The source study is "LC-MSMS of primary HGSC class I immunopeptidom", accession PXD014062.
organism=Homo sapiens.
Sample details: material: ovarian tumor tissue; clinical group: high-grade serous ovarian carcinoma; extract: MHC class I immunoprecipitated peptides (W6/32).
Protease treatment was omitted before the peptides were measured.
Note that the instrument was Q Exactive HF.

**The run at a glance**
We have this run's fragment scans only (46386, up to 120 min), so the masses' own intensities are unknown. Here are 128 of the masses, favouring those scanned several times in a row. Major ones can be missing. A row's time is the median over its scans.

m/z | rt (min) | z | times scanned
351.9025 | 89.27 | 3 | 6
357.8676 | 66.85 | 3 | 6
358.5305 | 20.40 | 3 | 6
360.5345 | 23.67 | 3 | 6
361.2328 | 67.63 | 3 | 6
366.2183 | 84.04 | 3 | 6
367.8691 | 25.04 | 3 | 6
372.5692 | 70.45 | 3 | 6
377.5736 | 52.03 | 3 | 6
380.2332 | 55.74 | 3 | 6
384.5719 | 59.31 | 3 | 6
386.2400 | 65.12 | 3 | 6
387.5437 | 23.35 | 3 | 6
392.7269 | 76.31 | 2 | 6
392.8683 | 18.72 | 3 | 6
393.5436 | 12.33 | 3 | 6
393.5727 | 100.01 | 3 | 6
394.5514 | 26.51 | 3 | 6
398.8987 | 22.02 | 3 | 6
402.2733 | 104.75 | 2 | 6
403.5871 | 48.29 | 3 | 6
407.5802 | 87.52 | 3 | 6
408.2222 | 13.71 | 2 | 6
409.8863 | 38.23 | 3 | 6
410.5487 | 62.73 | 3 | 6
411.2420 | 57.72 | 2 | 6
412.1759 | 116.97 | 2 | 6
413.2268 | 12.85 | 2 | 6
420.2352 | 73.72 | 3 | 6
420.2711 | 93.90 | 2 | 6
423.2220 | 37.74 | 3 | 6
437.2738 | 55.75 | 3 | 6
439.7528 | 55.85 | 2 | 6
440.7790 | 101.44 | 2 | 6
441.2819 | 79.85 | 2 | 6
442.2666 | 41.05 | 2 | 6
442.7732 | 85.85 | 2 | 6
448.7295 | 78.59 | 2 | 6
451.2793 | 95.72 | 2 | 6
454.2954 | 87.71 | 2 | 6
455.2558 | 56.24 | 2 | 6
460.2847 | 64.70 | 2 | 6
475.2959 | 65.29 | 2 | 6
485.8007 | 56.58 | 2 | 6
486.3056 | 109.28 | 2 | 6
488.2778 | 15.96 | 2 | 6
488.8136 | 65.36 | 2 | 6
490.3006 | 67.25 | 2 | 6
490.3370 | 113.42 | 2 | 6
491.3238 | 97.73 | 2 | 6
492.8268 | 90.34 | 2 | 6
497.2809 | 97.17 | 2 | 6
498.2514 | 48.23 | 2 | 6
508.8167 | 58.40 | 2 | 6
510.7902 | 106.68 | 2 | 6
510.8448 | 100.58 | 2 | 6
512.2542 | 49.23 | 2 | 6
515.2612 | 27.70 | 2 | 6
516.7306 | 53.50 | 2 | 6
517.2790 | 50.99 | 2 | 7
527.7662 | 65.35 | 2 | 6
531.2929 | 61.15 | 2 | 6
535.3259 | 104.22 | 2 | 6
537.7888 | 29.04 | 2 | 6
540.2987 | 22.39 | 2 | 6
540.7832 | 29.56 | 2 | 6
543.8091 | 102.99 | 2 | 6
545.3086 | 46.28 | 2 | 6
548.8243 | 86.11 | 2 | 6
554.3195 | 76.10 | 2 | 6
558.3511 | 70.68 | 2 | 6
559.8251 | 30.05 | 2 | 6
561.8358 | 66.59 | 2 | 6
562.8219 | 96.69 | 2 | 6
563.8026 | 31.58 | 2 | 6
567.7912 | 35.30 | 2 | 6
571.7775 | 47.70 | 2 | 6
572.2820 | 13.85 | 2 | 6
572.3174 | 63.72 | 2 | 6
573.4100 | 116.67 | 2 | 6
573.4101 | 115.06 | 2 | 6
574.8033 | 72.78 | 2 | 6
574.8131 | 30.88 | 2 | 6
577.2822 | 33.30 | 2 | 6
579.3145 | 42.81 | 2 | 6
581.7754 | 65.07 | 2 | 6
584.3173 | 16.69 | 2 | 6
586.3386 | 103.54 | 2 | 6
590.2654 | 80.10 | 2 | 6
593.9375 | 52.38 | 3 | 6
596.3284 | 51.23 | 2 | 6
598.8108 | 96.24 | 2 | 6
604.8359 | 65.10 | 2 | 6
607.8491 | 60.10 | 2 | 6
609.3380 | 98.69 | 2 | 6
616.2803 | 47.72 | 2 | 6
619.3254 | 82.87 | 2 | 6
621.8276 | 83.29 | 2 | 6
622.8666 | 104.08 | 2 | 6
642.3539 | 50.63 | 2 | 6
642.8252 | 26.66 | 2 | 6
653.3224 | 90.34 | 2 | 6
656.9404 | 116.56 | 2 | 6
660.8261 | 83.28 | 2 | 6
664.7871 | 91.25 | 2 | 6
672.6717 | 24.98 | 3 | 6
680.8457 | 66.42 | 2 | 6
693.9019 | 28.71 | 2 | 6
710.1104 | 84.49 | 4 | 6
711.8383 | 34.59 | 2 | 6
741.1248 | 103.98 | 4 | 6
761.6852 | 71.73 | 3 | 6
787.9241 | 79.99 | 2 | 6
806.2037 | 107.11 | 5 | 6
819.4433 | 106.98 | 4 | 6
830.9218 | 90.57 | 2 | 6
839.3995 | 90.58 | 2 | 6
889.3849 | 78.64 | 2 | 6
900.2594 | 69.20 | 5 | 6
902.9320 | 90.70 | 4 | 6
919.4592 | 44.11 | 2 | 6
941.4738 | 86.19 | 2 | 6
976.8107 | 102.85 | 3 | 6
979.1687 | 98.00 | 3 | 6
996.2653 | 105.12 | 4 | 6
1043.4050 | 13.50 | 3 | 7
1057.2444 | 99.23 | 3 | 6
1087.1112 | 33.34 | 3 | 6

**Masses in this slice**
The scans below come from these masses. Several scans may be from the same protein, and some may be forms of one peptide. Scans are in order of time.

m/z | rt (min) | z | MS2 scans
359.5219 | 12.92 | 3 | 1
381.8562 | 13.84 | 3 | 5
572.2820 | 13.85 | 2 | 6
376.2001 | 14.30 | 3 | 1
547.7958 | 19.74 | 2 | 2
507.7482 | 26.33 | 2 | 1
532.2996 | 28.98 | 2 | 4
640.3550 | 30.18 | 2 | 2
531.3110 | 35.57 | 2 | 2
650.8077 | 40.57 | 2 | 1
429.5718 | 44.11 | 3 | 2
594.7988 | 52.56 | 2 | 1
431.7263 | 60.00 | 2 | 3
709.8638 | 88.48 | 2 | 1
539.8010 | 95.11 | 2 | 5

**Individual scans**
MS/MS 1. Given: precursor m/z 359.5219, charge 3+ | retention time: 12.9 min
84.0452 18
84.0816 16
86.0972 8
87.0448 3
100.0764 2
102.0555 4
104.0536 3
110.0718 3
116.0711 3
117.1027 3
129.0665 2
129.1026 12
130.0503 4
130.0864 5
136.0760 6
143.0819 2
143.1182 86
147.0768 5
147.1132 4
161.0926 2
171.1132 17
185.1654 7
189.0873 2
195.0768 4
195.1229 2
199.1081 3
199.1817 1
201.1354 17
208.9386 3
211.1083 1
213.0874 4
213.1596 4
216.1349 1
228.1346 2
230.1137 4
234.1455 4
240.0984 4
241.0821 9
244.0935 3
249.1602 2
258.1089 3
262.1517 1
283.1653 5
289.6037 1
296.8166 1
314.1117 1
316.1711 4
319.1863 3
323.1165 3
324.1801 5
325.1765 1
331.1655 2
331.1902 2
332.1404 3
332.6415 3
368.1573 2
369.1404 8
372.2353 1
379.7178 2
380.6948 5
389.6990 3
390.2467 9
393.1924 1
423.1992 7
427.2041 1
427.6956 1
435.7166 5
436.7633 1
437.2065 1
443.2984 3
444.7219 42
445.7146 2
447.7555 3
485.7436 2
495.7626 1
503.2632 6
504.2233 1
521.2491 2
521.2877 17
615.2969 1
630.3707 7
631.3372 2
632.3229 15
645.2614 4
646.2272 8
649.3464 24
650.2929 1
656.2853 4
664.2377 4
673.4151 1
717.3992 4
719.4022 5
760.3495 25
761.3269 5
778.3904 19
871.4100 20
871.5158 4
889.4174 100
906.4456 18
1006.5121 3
Explained peaks: 84.0452 is imm(E-H2O), 84.0816 is imm(K-NH3), 102.0555 is imm(E), 104.0536 is imm(M), 129.1026 is y1-H2O, 130.0864 is y1-NH3, 143.1182 is a2, 147.1132 is y1, 171.1132 is b2, 216.1349 is y2-H2O, 228.1346 is internal-VQ, 230.1137 is internal-QE-CO, 234.1455 is y2, 240.0984 is internal-QE-H2O, 258.1089 is internal-QE, 316.1711 is y5-H2O^2+, 325.1765 is y5^2+, 372.2353 is y3-H2O, 380.6948 is y6-H2O^2+, 389.6990 is y6^2+, 390.2467 is y3, 444.7219 is y7-H2O^2+, 503.2632 is y8^2+, 521.2877 is y4, 631.3372 is y5-H2O, 632.3229 is y5-NH3, 649.3464 is y5, 778.3904 is y6, 889.4174 is y7-NH3, 906.4456 is y7
Best hit: AVQEQMRSK
Certainty: 0.99
Other contenders: none close
Source protein: CDC42 small effector protein 1 (CDC42SE1, Q9NRR8)

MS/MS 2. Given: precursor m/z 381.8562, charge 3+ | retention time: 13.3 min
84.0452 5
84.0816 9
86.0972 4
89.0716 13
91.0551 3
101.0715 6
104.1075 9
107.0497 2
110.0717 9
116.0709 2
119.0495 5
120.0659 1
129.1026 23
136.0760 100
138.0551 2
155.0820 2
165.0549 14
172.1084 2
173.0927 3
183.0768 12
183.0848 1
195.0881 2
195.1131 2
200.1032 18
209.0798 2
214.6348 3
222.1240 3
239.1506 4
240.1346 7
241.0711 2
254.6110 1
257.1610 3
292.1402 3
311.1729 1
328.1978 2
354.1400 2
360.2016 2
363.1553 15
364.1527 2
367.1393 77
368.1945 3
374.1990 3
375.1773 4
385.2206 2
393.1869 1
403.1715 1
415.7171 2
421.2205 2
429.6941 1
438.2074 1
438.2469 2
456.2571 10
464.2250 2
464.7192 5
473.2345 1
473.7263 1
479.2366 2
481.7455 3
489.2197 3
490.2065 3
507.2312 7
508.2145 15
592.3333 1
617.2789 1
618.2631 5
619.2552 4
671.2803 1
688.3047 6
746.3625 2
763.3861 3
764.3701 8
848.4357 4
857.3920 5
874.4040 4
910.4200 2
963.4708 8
Explained peaks: 84.0452 is imm(Q-NH3), 84.0816 is imm(K-NH3), 101.0715 is imm(Q), 110.0717 is imm(H), 136.0760 is imm(Y), 172.1084 is a2, 183.0768 is b2-NH3, 200.1032 is b2, 292.1402 is internal-PGH, 311.1729 is b3-NH3, 328.1978 is b3, 374.1990 is b7^2+, 385.2206 is internal-QKQ, 393.1869 is internal-PGHT, 415.7171 is b8-H2O^2+, 438.2469 is b4-H2O, 456.2571 is b4, 464.2250 is y8-NH3^2+, 473.2345 is b9-NH3^2+, 481.7455 is b9^2+, 507.2312 is internal-PGHTN, 671.2803 is y6-NH3, 688.3047 is y6, 848.4357 is b8
Best hit: AQKQPGHTNY
Certainty: 0.99
Other contenders: none close
Source protein: Retinoic acid-induced protein 1 (RAI1, Q7Z5J4)

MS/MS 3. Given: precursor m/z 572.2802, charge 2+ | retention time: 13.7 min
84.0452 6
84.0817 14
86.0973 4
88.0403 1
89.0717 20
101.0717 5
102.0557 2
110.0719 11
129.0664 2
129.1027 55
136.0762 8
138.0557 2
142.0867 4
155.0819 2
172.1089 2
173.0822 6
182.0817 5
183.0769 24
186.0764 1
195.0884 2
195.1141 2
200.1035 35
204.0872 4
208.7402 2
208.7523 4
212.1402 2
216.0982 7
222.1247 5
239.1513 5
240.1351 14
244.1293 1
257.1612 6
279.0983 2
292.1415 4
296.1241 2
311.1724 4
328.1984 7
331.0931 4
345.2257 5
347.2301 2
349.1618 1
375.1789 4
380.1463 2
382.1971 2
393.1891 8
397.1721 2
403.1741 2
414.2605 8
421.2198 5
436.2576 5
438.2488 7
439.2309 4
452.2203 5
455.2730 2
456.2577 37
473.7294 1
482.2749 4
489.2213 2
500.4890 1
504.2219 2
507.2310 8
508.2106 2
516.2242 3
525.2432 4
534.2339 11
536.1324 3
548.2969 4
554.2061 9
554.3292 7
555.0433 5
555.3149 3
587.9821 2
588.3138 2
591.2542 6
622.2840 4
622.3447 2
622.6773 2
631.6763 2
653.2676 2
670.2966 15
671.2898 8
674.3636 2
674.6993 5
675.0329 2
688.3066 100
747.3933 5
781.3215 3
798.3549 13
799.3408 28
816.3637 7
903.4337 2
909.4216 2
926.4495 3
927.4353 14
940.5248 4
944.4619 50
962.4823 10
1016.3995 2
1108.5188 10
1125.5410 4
Same neutral mass as scan 2, in a different charge state and at about the same time. The peaks in common include scan 2's b2, b3, b4 and y6.
Explained peaks: 84.0452 is imm(Q-NH3), 84.0817 is imm(K-NH3), 101.0717 is imm(Q), 110.0719 is imm(H), 136.0762 is imm(Y), 155.0819 is internal-PG, 172.1089 is a2, 182.0817 is y1, 183.0769 is b2-NH3, 195.0884 is internal-GH, 200.1035 is b2, 216.0982 is internal-TN, 257.1612 is internal-QK, 279.0983 is y2-NH3, 292.1415 is internal-PGH, 296.1241 is y2, 311.1724 is b3-NH3, 328.1984 is b3, 380.1463 is y3-NH3, 393.1891 is internal-PGHT, 397.1721 is y3, 438.2488 is b4-H2O, 439.2309 is b4-NH3, 456.2577 is b4, 482.2749 is internal-QKQP, 507.2310 is internal-PGHTN, 516.2242 is y4-H2O, 534.2339 is y4, 591.2542 is y5, 670.2966 is y6-H2O, 688.3066 is y6, 747.3933 is b7, 798.3549 is y7-H2O, 799.3408 is y7-NH3, 816.3637 is y7, 926.4495 is y8-H2O, 927.4353 is y8-NH3, 944.4619 is y8, 962.4823 is b9
Best hit: AQKQPGHTNY
Certainty: 0.99
Other contenders: none close
Source protein: Retinoic acid-induced protein 1 (RAI1, Q7Z5J4)

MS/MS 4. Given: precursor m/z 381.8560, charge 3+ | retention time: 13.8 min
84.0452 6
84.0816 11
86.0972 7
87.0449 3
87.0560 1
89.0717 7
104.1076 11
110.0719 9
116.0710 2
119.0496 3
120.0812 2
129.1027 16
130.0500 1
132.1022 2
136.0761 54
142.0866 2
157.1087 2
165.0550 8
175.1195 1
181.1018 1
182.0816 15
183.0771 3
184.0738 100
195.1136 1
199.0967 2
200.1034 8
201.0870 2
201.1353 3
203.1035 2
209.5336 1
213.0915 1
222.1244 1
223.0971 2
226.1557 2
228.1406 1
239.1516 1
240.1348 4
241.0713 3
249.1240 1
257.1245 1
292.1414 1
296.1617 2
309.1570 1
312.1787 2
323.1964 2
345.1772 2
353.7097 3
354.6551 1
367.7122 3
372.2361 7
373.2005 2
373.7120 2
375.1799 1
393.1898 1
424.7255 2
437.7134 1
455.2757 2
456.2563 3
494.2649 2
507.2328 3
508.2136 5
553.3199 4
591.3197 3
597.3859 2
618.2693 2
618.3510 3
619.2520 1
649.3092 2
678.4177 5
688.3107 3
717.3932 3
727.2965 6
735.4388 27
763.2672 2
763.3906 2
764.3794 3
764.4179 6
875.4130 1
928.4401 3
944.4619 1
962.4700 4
The same neutral mass as scan 3, at another charge and at about the same time. Recurring here: that scan's b2, b4, b9, y1, y6 and y8.
Explained peaks: 84.0452 is imm(Q-NH3), 84.0816 is imm(K-NH3), 87.0560 is imm(N), 110.0719 is imm(H), 136.0761 is imm(Y), 182.0816 is y1, 183.0771 is b2-NH3, 200.1034 is b2, 292.1414 is internal-PGH, 393.1898 is internal-PGHT, 424.7255 is b8^2+, 456.2563 is b4, 507.2328 is internal-PGHTN, 553.3199 is b5, 688.3107 is y6, 944.4619 is y8, 962.4700 is b9
Best hit: AQKQPGHTNY
Certainty: 0.95
Other contenders: none close
Source protein: Retinoic acid-induced protein 1 (RAI1, Q7Z5J4)

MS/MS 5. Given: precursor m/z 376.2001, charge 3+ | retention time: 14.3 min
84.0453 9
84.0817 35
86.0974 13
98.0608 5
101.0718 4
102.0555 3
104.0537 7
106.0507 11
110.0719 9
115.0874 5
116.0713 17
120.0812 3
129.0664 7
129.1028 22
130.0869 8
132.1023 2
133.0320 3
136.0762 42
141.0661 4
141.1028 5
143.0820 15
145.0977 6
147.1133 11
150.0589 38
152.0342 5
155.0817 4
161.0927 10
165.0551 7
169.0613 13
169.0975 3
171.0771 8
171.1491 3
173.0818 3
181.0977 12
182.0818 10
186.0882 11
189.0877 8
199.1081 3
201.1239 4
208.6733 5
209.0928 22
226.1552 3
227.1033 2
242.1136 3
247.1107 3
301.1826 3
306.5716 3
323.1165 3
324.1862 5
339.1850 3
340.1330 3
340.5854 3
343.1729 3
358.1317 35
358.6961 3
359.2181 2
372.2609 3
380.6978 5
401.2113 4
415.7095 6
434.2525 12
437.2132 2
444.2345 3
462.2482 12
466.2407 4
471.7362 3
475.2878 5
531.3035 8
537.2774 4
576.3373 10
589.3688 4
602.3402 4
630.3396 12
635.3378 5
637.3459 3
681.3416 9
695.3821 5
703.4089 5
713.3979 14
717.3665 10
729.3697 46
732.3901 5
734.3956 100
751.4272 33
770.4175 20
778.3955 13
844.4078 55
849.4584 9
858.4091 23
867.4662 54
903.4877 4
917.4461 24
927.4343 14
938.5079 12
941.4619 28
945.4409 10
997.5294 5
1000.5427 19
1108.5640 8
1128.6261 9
Explained peaks: 84.0453 is imm(Q-NH3), 84.0817 is imm(K-NH3), 86.0974 is imm(L/I), 101.0718 is imm(Q), 110.0719 is imm(H), 129.1028 is y1-H2O, 130.0869 is y1-NH3, 147.1133 is y1, 161.0927 is a2, 171.0771 is b2-H2O, 189.0877 is b2, 242.1136 is b3-H2O, 475.2878 is y4, 576.3373 is y5, 695.3821 is y6-H2O, 713.3979 is y6, 770.4175 is y7, 849.4584 is y8-H2O, 867.4662 is y8, 938.5079 is y9
Best hit: STAPGHTSQLK
Certainty: 0.99
Other contenders: none close
Source protein: TPR and ankyrin repeat-containing protein 1 (TRANK1, O15050)

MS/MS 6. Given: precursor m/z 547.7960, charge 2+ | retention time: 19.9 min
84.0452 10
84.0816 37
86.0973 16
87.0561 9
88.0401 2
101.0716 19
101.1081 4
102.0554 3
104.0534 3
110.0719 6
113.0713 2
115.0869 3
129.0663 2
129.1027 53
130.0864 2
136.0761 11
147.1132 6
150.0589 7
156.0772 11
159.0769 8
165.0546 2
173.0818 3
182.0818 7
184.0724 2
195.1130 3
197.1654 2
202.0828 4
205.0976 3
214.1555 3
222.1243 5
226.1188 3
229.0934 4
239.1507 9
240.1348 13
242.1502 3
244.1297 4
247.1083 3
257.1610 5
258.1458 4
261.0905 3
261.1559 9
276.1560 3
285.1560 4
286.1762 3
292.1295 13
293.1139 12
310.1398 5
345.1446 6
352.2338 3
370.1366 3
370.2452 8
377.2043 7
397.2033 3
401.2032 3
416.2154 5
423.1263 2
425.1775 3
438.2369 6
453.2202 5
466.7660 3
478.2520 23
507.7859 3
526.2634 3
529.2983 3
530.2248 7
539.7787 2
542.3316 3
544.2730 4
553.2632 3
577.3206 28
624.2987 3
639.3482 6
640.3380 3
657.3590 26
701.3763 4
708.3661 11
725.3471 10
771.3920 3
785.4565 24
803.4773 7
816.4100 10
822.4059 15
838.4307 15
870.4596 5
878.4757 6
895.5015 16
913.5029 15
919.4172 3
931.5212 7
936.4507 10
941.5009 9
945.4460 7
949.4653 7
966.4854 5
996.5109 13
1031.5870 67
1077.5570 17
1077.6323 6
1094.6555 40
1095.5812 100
Explained peaks: 84.0452 is imm(Q-NH3), 84.0816 is imm(K-NH3), 86.0973 is imm(L/I), 88.0401 is imm(D), 101.0716 is imm(Q), 101.1081 is a1, 136.0761 is imm(Y), 182.0818 is y1, 239.1507 is b2-H2O, 240.1348 is b2-NH3, 257.1610 is b2, 286.1762 is internal-ITA, 292.1295 is y2-H2O, 293.1139 is y2-NH3, 310.1398 is y2, 352.2338 is b3-H2O, 370.2452 is b3, 401.2032 is internal-ITAD, 416.2154 is internal-TADK, 438.2369 is y3, 542.3316 is b5, 553.2632 is y4, 624.2987 is y5, 639.3482 is b6-H2O, 640.3380 is b6-NH3, 657.3590 is b6, 725.3471 is y6, 785.4565 is b7, 838.4307 is y7, 895.5015 is b8-H2O, 913.5029 is b8, 949.4653 is y8-NH3, 966.4854 is y8
Best hit: KQITADKQY
Certainty: 0.99
Other contenders: none close
Source protein: ADP/ATP translocase 2 (SLC25A5, P05141)
Looks chimeric with: ASNNMVTTEK, 2+, precursor 547.76. Ions: 147.1132 is y1, 159.0769 is b2, 276.1560 is y2, 377.2043 is y3, 478.2520 is y4, 577.3206 is y5, 822.4059 is y7, 936.4507 is y8

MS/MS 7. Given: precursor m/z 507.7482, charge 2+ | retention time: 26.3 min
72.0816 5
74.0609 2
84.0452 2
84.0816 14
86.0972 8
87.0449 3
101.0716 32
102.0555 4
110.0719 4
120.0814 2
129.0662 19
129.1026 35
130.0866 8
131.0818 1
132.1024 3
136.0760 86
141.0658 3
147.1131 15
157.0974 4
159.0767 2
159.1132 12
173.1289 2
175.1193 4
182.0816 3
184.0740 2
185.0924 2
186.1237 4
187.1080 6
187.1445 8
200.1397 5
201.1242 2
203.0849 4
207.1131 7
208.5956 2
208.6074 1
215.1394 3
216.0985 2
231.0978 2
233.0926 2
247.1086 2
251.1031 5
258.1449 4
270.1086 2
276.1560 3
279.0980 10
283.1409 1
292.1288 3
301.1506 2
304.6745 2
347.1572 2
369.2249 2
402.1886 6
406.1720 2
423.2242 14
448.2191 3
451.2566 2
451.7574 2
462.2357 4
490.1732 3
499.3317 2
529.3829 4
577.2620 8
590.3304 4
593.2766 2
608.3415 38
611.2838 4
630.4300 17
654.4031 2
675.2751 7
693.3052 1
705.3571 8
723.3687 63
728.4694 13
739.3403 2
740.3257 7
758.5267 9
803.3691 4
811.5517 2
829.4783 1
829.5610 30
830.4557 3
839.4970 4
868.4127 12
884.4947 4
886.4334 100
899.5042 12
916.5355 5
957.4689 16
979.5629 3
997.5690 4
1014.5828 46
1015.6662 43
Explained peaks: 84.0452 is imm(E-H2O), 84.0816 is imm(K-NH3), 101.0716 is a2, 102.0555 is imm(E), 120.0814 is imm(F), 129.0662 is b2, 129.1026 is y1-H2O, 130.0866 is y1-NH3, 136.0760 is imm(Y), 147.1131 is y1, 186.1237 is internal-GK, 251.1031 is internal-YD-CO, 258.1449 is y2-H2O, 276.1560 is y2, 279.0980 is internal-YD, 292.1288 is b3, 301.1506 is internal-DGK, 304.6745 is y5^2+, 423.2242 is y3, 448.2191 is internal-DGKF, 462.2357 is internal-GKFE, 590.3304 is y5-H2O, 608.3415 is y5, 705.3571 is y6-H2O, 723.3687 is y6, 739.3403 is b7, 886.4334 is y7, 957.4689 is y8
Best hit: GAYDGKFEK
Certainty: 0.99
Other contenders: none close
Source protein: WD repeat-containing protein 5 (WDR5, P61964)
Looks chimeric with: SVAKTILKR, 2+, precursor 508.34. Ions: 175.1193 is y1, 187.1080 is b2, 529.3829 is y4, 630.4300 is y5, 758.5267 is y6, 829.5610 is y7

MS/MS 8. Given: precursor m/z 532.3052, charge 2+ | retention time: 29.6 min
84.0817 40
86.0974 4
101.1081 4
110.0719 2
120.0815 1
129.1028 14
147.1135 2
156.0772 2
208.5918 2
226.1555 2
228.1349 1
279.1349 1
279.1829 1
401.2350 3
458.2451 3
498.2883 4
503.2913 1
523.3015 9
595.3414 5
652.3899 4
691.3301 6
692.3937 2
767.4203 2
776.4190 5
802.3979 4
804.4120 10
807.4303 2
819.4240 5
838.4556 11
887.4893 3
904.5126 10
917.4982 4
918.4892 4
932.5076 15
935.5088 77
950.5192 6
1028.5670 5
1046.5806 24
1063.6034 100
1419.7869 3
Explained peaks: 84.0817 is imm(K-NH3), 86.0974 is imm(L/I), 101.1081 is a1, 110.0719 is imm(H), 226.1555 is b2, 279.1829 is b3-H2O, 458.2451 is b8-NH3^2+, 523.3015 is prec-H2O^2+, 652.3899 is y5, 691.3301 is internal-PADRHN, 767.4203 is y6, 802.3979 is b7-NH3, 819.4240 is b7, 838.4556 is y7, 904.5126 is a8, 917.4982 is y8-H2O, 918.4892 is y8-NH3, 932.5076 is b8, 935.5088 is y8, 1063.6034 is prec
Best hit: KPADRHNLL
Certainty: 0.99
Other contenders: none close
Source protein: Endoplasmic reticulum mannosyl-oligosaccharide 1,2-alpha-mannosidase (MAN1B1, Q9UKM7)

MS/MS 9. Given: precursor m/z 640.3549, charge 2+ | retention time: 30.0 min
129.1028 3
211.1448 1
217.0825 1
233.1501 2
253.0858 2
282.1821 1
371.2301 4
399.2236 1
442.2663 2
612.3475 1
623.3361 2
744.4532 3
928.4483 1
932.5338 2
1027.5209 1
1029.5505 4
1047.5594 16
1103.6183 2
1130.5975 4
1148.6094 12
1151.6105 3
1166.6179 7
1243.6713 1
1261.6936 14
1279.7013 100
Explained peaks: 233.1501 is y2, 744.4532 is b6, 932.5338 is b8, 1029.5505 is b9-H2O, 1047.5594 is b9, 1130.5975 is b10-H2O, 1148.6094 is b10, 1151.6105 is y10, 1279.7013 is prec
Best hit: KPRSFKSTDTL
Certainty: 0.99
Other contenders: none close
Source protein: Jerky protein homolog-like (JRKL, Q9Y4A0)

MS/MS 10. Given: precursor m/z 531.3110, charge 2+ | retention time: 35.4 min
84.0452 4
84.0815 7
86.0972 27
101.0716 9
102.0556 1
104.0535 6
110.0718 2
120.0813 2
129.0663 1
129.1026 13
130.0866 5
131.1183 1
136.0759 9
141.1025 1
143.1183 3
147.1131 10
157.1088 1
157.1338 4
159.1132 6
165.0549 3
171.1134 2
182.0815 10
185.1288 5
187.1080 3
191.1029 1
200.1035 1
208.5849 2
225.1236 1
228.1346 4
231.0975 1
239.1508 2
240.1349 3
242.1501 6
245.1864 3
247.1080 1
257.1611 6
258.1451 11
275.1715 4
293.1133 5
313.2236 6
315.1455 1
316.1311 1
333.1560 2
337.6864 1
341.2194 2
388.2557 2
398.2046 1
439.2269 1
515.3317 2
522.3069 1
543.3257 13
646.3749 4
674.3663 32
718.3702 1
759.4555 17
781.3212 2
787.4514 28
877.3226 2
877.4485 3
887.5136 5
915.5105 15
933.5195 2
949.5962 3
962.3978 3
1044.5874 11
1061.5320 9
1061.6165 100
Explained peaks: 84.0452 is imm(Q-NH3), 84.0815 is imm(K-NH3), 86.0972 is imm(L/I), 101.0716 is imm(Q), 104.0535 is imm(M), 129.1026 is y1-H2O, 130.0866 is y1-NH3, 147.1131 is y1, 257.1611 is y2-H2O, 258.1451 is y2-NH3, 275.1715 is y2, 337.6864 is b6^2+, 388.2557 is y3, 515.3317 is a5, 522.3069 is prec-H2O^2+, 543.3257 is b5, 646.3749 is a6, 674.3663 is b6, 759.4555 is a7, 787.4514 is b7, 887.5136 is a8, 915.5105 is b8, 1061.6165 is prec
Best hit: RTATIMIQK
Certainty: 0.99
Other contenders: none close
Source protein: Unconventional myosin-Vb (MYO5B, Q9ULV0)

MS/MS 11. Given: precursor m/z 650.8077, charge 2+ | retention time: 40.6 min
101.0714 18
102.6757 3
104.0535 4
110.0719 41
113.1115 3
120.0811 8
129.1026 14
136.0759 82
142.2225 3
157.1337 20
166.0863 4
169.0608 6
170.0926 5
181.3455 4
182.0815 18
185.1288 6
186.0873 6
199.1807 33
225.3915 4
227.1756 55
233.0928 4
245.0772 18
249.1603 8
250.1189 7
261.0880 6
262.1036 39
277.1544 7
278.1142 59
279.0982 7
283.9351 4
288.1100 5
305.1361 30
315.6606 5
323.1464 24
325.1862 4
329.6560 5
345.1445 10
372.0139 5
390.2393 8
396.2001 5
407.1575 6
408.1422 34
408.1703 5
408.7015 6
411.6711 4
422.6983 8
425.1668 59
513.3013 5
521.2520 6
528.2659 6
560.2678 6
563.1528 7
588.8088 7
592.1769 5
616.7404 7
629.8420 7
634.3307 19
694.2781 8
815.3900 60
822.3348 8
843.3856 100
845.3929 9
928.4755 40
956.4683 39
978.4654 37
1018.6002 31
Explained peaks: 101.0714 is imm(Q), 110.0719 is imm(H), 136.0759 is imm(Y), 169.0608 is b2-NH3, 182.0815 is y1, 186.0873 is b2, 305.1361 is b3-H2O, 323.1464 is b3, 345.1445 is y2, 521.2520 is b5, 560.2678 is b10^2+, 634.3307 is internal-PTQGHL, 815.3900 is a8, 843.3856 is b8, 928.4755 is a9, 956.4683 is b9, 978.4654 is y8
Best hit: GQHPTQGHLYY
Certainty: 0.99
Other contenders: none close
Source protein: Transcriptional-regulating factor 1 (TRERF1, Q96PN7)

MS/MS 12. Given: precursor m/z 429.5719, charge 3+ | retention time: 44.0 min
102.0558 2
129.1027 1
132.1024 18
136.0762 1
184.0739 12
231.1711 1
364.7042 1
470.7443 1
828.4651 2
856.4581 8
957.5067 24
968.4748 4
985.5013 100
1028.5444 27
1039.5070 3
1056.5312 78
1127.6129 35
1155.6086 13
Explained peaks: 102.0558 is imm(E), 132.1024 is y1, 231.1711 is y2, 364.7042 is b6^2+, 828.4651 is a7, 856.4581 is b7, 957.5067 is a8, 968.4748 is b8-NH3, 985.5013 is b8, 1028.5444 is a9, 1039.5070 is b9-NH3, 1056.5312 is b9, 1127.6129 is a10, 1155.6086 is b10
Best hit: RVRMQGQEAVL
Certainty: 0.99
Other contenders: none close
Source protein: Splicing factor 3B subunit 3 (SF3B3, Q15393)

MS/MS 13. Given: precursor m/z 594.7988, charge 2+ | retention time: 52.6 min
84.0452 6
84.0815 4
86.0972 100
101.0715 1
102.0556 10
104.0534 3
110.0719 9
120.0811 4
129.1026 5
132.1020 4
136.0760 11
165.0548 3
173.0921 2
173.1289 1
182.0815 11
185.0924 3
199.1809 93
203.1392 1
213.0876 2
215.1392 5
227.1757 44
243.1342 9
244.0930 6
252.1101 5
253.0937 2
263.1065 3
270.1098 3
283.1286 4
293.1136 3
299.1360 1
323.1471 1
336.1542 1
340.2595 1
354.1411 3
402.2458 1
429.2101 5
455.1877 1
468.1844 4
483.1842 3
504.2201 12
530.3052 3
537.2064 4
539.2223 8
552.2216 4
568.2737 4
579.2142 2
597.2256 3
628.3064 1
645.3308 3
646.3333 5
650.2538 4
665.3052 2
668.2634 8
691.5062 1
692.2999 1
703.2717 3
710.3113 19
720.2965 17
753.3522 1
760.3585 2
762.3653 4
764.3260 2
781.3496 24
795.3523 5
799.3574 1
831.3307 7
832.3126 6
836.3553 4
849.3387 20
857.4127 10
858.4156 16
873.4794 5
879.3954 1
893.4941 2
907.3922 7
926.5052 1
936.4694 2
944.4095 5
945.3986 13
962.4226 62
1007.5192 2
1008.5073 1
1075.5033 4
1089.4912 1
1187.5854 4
Explained peaks: 84.0452 is imm(E-H2O), 86.0972 is imm(L/I), 102.0556 is imm(E), 110.0719 is imm(H), 136.0760 is imm(Y), 182.0815 is y1, 199.1809 is a2, 215.1392 is internal-IE-CO, 227.1757 is b2, 243.1342 is internal-IE, 252.1101 is internal-HN, 253.0937 is internal-DH, 323.1471 is internal-HNA, 340.2595 is b3, 354.1411 is internal-TDH, 468.1844 is internal-TDHN, 483.1842 is internal-ETDH, 504.2201 is y4, 703.2717 is y6-NH3, 720.2965 is y6, 831.3307 is y7-H2O, 832.3126 is y7-NH3, 849.3387 is y7, 944.4095 is y8-H2O, 945.3986 is y8-NH3, 962.4226 is y8, 1007.5192 is b9, 1075.5033 is y9
Best hit: IIIETDHNAY
Certainty: 0.99
Other contenders: none close
Source protein: Splicing factor 3B subunit 3 (SF3B3, Q15393)

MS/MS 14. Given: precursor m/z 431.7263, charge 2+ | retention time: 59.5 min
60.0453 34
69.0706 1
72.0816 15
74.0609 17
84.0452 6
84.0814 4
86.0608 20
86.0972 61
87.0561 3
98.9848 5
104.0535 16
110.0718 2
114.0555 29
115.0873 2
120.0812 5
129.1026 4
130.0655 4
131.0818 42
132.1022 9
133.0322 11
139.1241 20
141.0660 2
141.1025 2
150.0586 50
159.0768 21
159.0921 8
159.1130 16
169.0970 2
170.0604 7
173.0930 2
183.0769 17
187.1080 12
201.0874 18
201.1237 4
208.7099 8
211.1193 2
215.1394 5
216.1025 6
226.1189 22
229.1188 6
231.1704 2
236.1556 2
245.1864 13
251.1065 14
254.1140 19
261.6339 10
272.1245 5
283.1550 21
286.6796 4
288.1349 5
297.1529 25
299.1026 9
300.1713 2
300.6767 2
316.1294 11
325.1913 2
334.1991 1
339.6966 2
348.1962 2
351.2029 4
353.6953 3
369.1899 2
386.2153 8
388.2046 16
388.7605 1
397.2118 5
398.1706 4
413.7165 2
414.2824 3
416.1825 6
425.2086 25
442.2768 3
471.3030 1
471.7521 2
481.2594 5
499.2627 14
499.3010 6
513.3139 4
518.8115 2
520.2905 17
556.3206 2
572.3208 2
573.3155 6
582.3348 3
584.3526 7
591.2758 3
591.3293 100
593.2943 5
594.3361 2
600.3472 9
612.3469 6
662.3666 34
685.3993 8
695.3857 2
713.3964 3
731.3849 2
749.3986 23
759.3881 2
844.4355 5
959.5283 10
Explained peaks: 60.0453 is imm(S), 74.0609 is imm(T), 86.0608 is a1, 86.0972 is imm(L/I), 104.0535 is imm(M), 114.0555 is b1, 131.0818 is internal-SA-CO, 141.0660 is internal-SA-H2O, 150.0586 is y1, 159.0768 is internal-SA, 173.0930 is a2, 183.0769 is b2-H2O, 201.0874 is b2, 215.1394 is internal-LT, 251.1065 is y2, 254.1140 is b3-H2O, 272.1245 is b3, 348.1962 is b7-H2O^2+, 386.2153 is internal-SAAR, 442.2768 is internal-ARLT, 499.2627 is b5, 520.2905 is y4, 573.3155 is y5-H2O, 584.3526 is a6, 591.3293 is y5, 594.3361 is b6-H2O, 612.3469 is b6, 662.3666 is y6, 685.3993 is a7, 695.3857 is b7-H2O, 713.3964 is b7, 731.3849 is y7-H2O, 749.3986 is y7
Best hit: (ac)-ASAARLTM
Certainty: 0.99
Other contenders: none close
Source protein: E3 ubiquitin-protein ligase TRIM21 (TRIM21, P19474)

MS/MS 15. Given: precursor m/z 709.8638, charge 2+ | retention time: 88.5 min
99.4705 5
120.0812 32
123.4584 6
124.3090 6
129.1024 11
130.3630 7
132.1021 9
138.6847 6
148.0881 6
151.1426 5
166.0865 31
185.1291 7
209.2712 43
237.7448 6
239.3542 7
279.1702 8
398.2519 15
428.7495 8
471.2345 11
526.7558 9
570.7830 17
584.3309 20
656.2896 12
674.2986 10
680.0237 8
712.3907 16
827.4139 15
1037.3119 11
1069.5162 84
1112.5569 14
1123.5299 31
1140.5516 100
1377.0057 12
Explained peaks: 120.0812 is imm(F), 166.0865 is y1, 185.1291 is internal-AL, 279.1702 is y2, 398.2519 is b3, 471.2345 is b7^2+, 526.7558 is b8-NH3^2+, 570.7830 is b9^2+, 584.3309 is b4, 712.3907 is b5, 827.4139 is b6, 1069.5162 is b8, 1112.5569 is a9, 1123.5299 is b9-NH3, 1140.5516 is b9
Best hit: RQIWQDNQALF
Certainty: 0.99
Other contenders: none close
Source protein: Negative elongation factor B (NELFB, Q8WX92)

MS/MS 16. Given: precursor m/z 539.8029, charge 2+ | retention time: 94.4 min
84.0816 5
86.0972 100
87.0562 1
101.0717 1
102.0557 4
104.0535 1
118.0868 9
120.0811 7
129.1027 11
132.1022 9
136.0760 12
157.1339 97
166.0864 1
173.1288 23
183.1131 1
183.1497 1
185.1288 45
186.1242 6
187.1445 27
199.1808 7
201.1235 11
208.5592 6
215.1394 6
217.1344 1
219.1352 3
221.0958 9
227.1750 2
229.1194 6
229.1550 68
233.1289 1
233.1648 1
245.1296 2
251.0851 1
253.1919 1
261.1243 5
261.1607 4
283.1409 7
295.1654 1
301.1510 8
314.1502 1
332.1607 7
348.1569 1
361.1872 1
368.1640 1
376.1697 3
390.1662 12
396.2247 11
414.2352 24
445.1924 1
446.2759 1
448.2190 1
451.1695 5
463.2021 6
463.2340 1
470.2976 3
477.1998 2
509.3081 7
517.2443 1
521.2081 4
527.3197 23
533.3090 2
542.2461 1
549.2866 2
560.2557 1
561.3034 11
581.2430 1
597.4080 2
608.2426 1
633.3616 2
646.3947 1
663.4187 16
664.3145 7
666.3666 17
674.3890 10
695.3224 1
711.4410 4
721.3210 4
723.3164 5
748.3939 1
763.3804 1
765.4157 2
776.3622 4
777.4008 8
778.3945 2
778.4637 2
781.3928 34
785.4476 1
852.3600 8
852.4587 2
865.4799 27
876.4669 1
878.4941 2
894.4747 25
Explained peaks: 84.0816 is imm(K-NH3), 86.0972 is imm(L/I), 118.0868 is y1, 120.0811 is imm(F), 157.1339 is a2, 185.1288 is b2, 186.1242 is internal-GK, 199.1808 is internal-II-CO, 201.1235 is internal-ID-CO, 221.0958 is y2, 227.1750 is internal-II, 229.1194 is internal-ID, 233.1648 is internal-IF-CO, 251.0851 is internal-FC, 261.1607 is internal-IF, 301.1510 is internal-DGK, 368.1640 is y3, 414.2352 is internal-IDGK, 446.2759 is internal-GKIF, 666.3666 is y6, 711.4410 is b7, 763.3804 is y7-H2O, 781.3928 is y7, 876.4669 is y8-H2O, 894.4747 is y8
Best hit: AIIDGKIFCV
Certainty: 0.99
Other contenders: none close
Source protein: Serine/threonine-protein phosphatase 4 catalytic subunit (PPP4C, P60510)

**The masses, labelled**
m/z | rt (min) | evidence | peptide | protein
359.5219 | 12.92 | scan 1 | AVQEQMRSK | CDC42SE1
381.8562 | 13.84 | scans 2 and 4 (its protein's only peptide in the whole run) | AQKQPGHTNY | RAI1 (rests on one peptide)
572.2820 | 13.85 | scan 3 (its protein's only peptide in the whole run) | AQKQPGHTNY | RAI1 (rests on one peptide)
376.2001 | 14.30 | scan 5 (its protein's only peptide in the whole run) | STAPGHTSQLK | TRANK1 (rests on one peptide)
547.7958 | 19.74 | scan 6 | KQITADKQY | SLC25A5
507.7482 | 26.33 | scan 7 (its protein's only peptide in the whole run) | GAYDGKFEK | WDR5 (rests on one peptide)
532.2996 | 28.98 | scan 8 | KPADRHNLL | MAN1B1
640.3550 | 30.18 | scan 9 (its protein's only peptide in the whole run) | KPRSFKSTDTL | JRKL (rests on one peptide)
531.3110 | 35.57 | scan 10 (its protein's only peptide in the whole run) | RTATIMIQK | MYO5B (rests on one peptide)
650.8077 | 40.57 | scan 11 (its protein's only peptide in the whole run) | GQHPTQGHLYY | TRERF1 (rests on one peptide)
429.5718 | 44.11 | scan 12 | RVRMQGQEAVL | SF3B3
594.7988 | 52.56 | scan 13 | IIIETDHNAY | SF3B3
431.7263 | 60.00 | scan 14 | (ac)-ASAARLTM | TRIM21
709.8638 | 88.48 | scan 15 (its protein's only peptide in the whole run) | RQIWQDNQALF | NELFB (rests on one peptide)
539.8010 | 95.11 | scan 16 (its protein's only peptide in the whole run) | AIIDGKIFCV | PPP4C (rests on one peptide)

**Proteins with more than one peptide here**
- Scans 12 and 13: 2 peptides of Splicing factor 3B subunit 3 (SF3B3, Q15393). These scans cover residues 703-713 and 798-807 of its 1217 residues.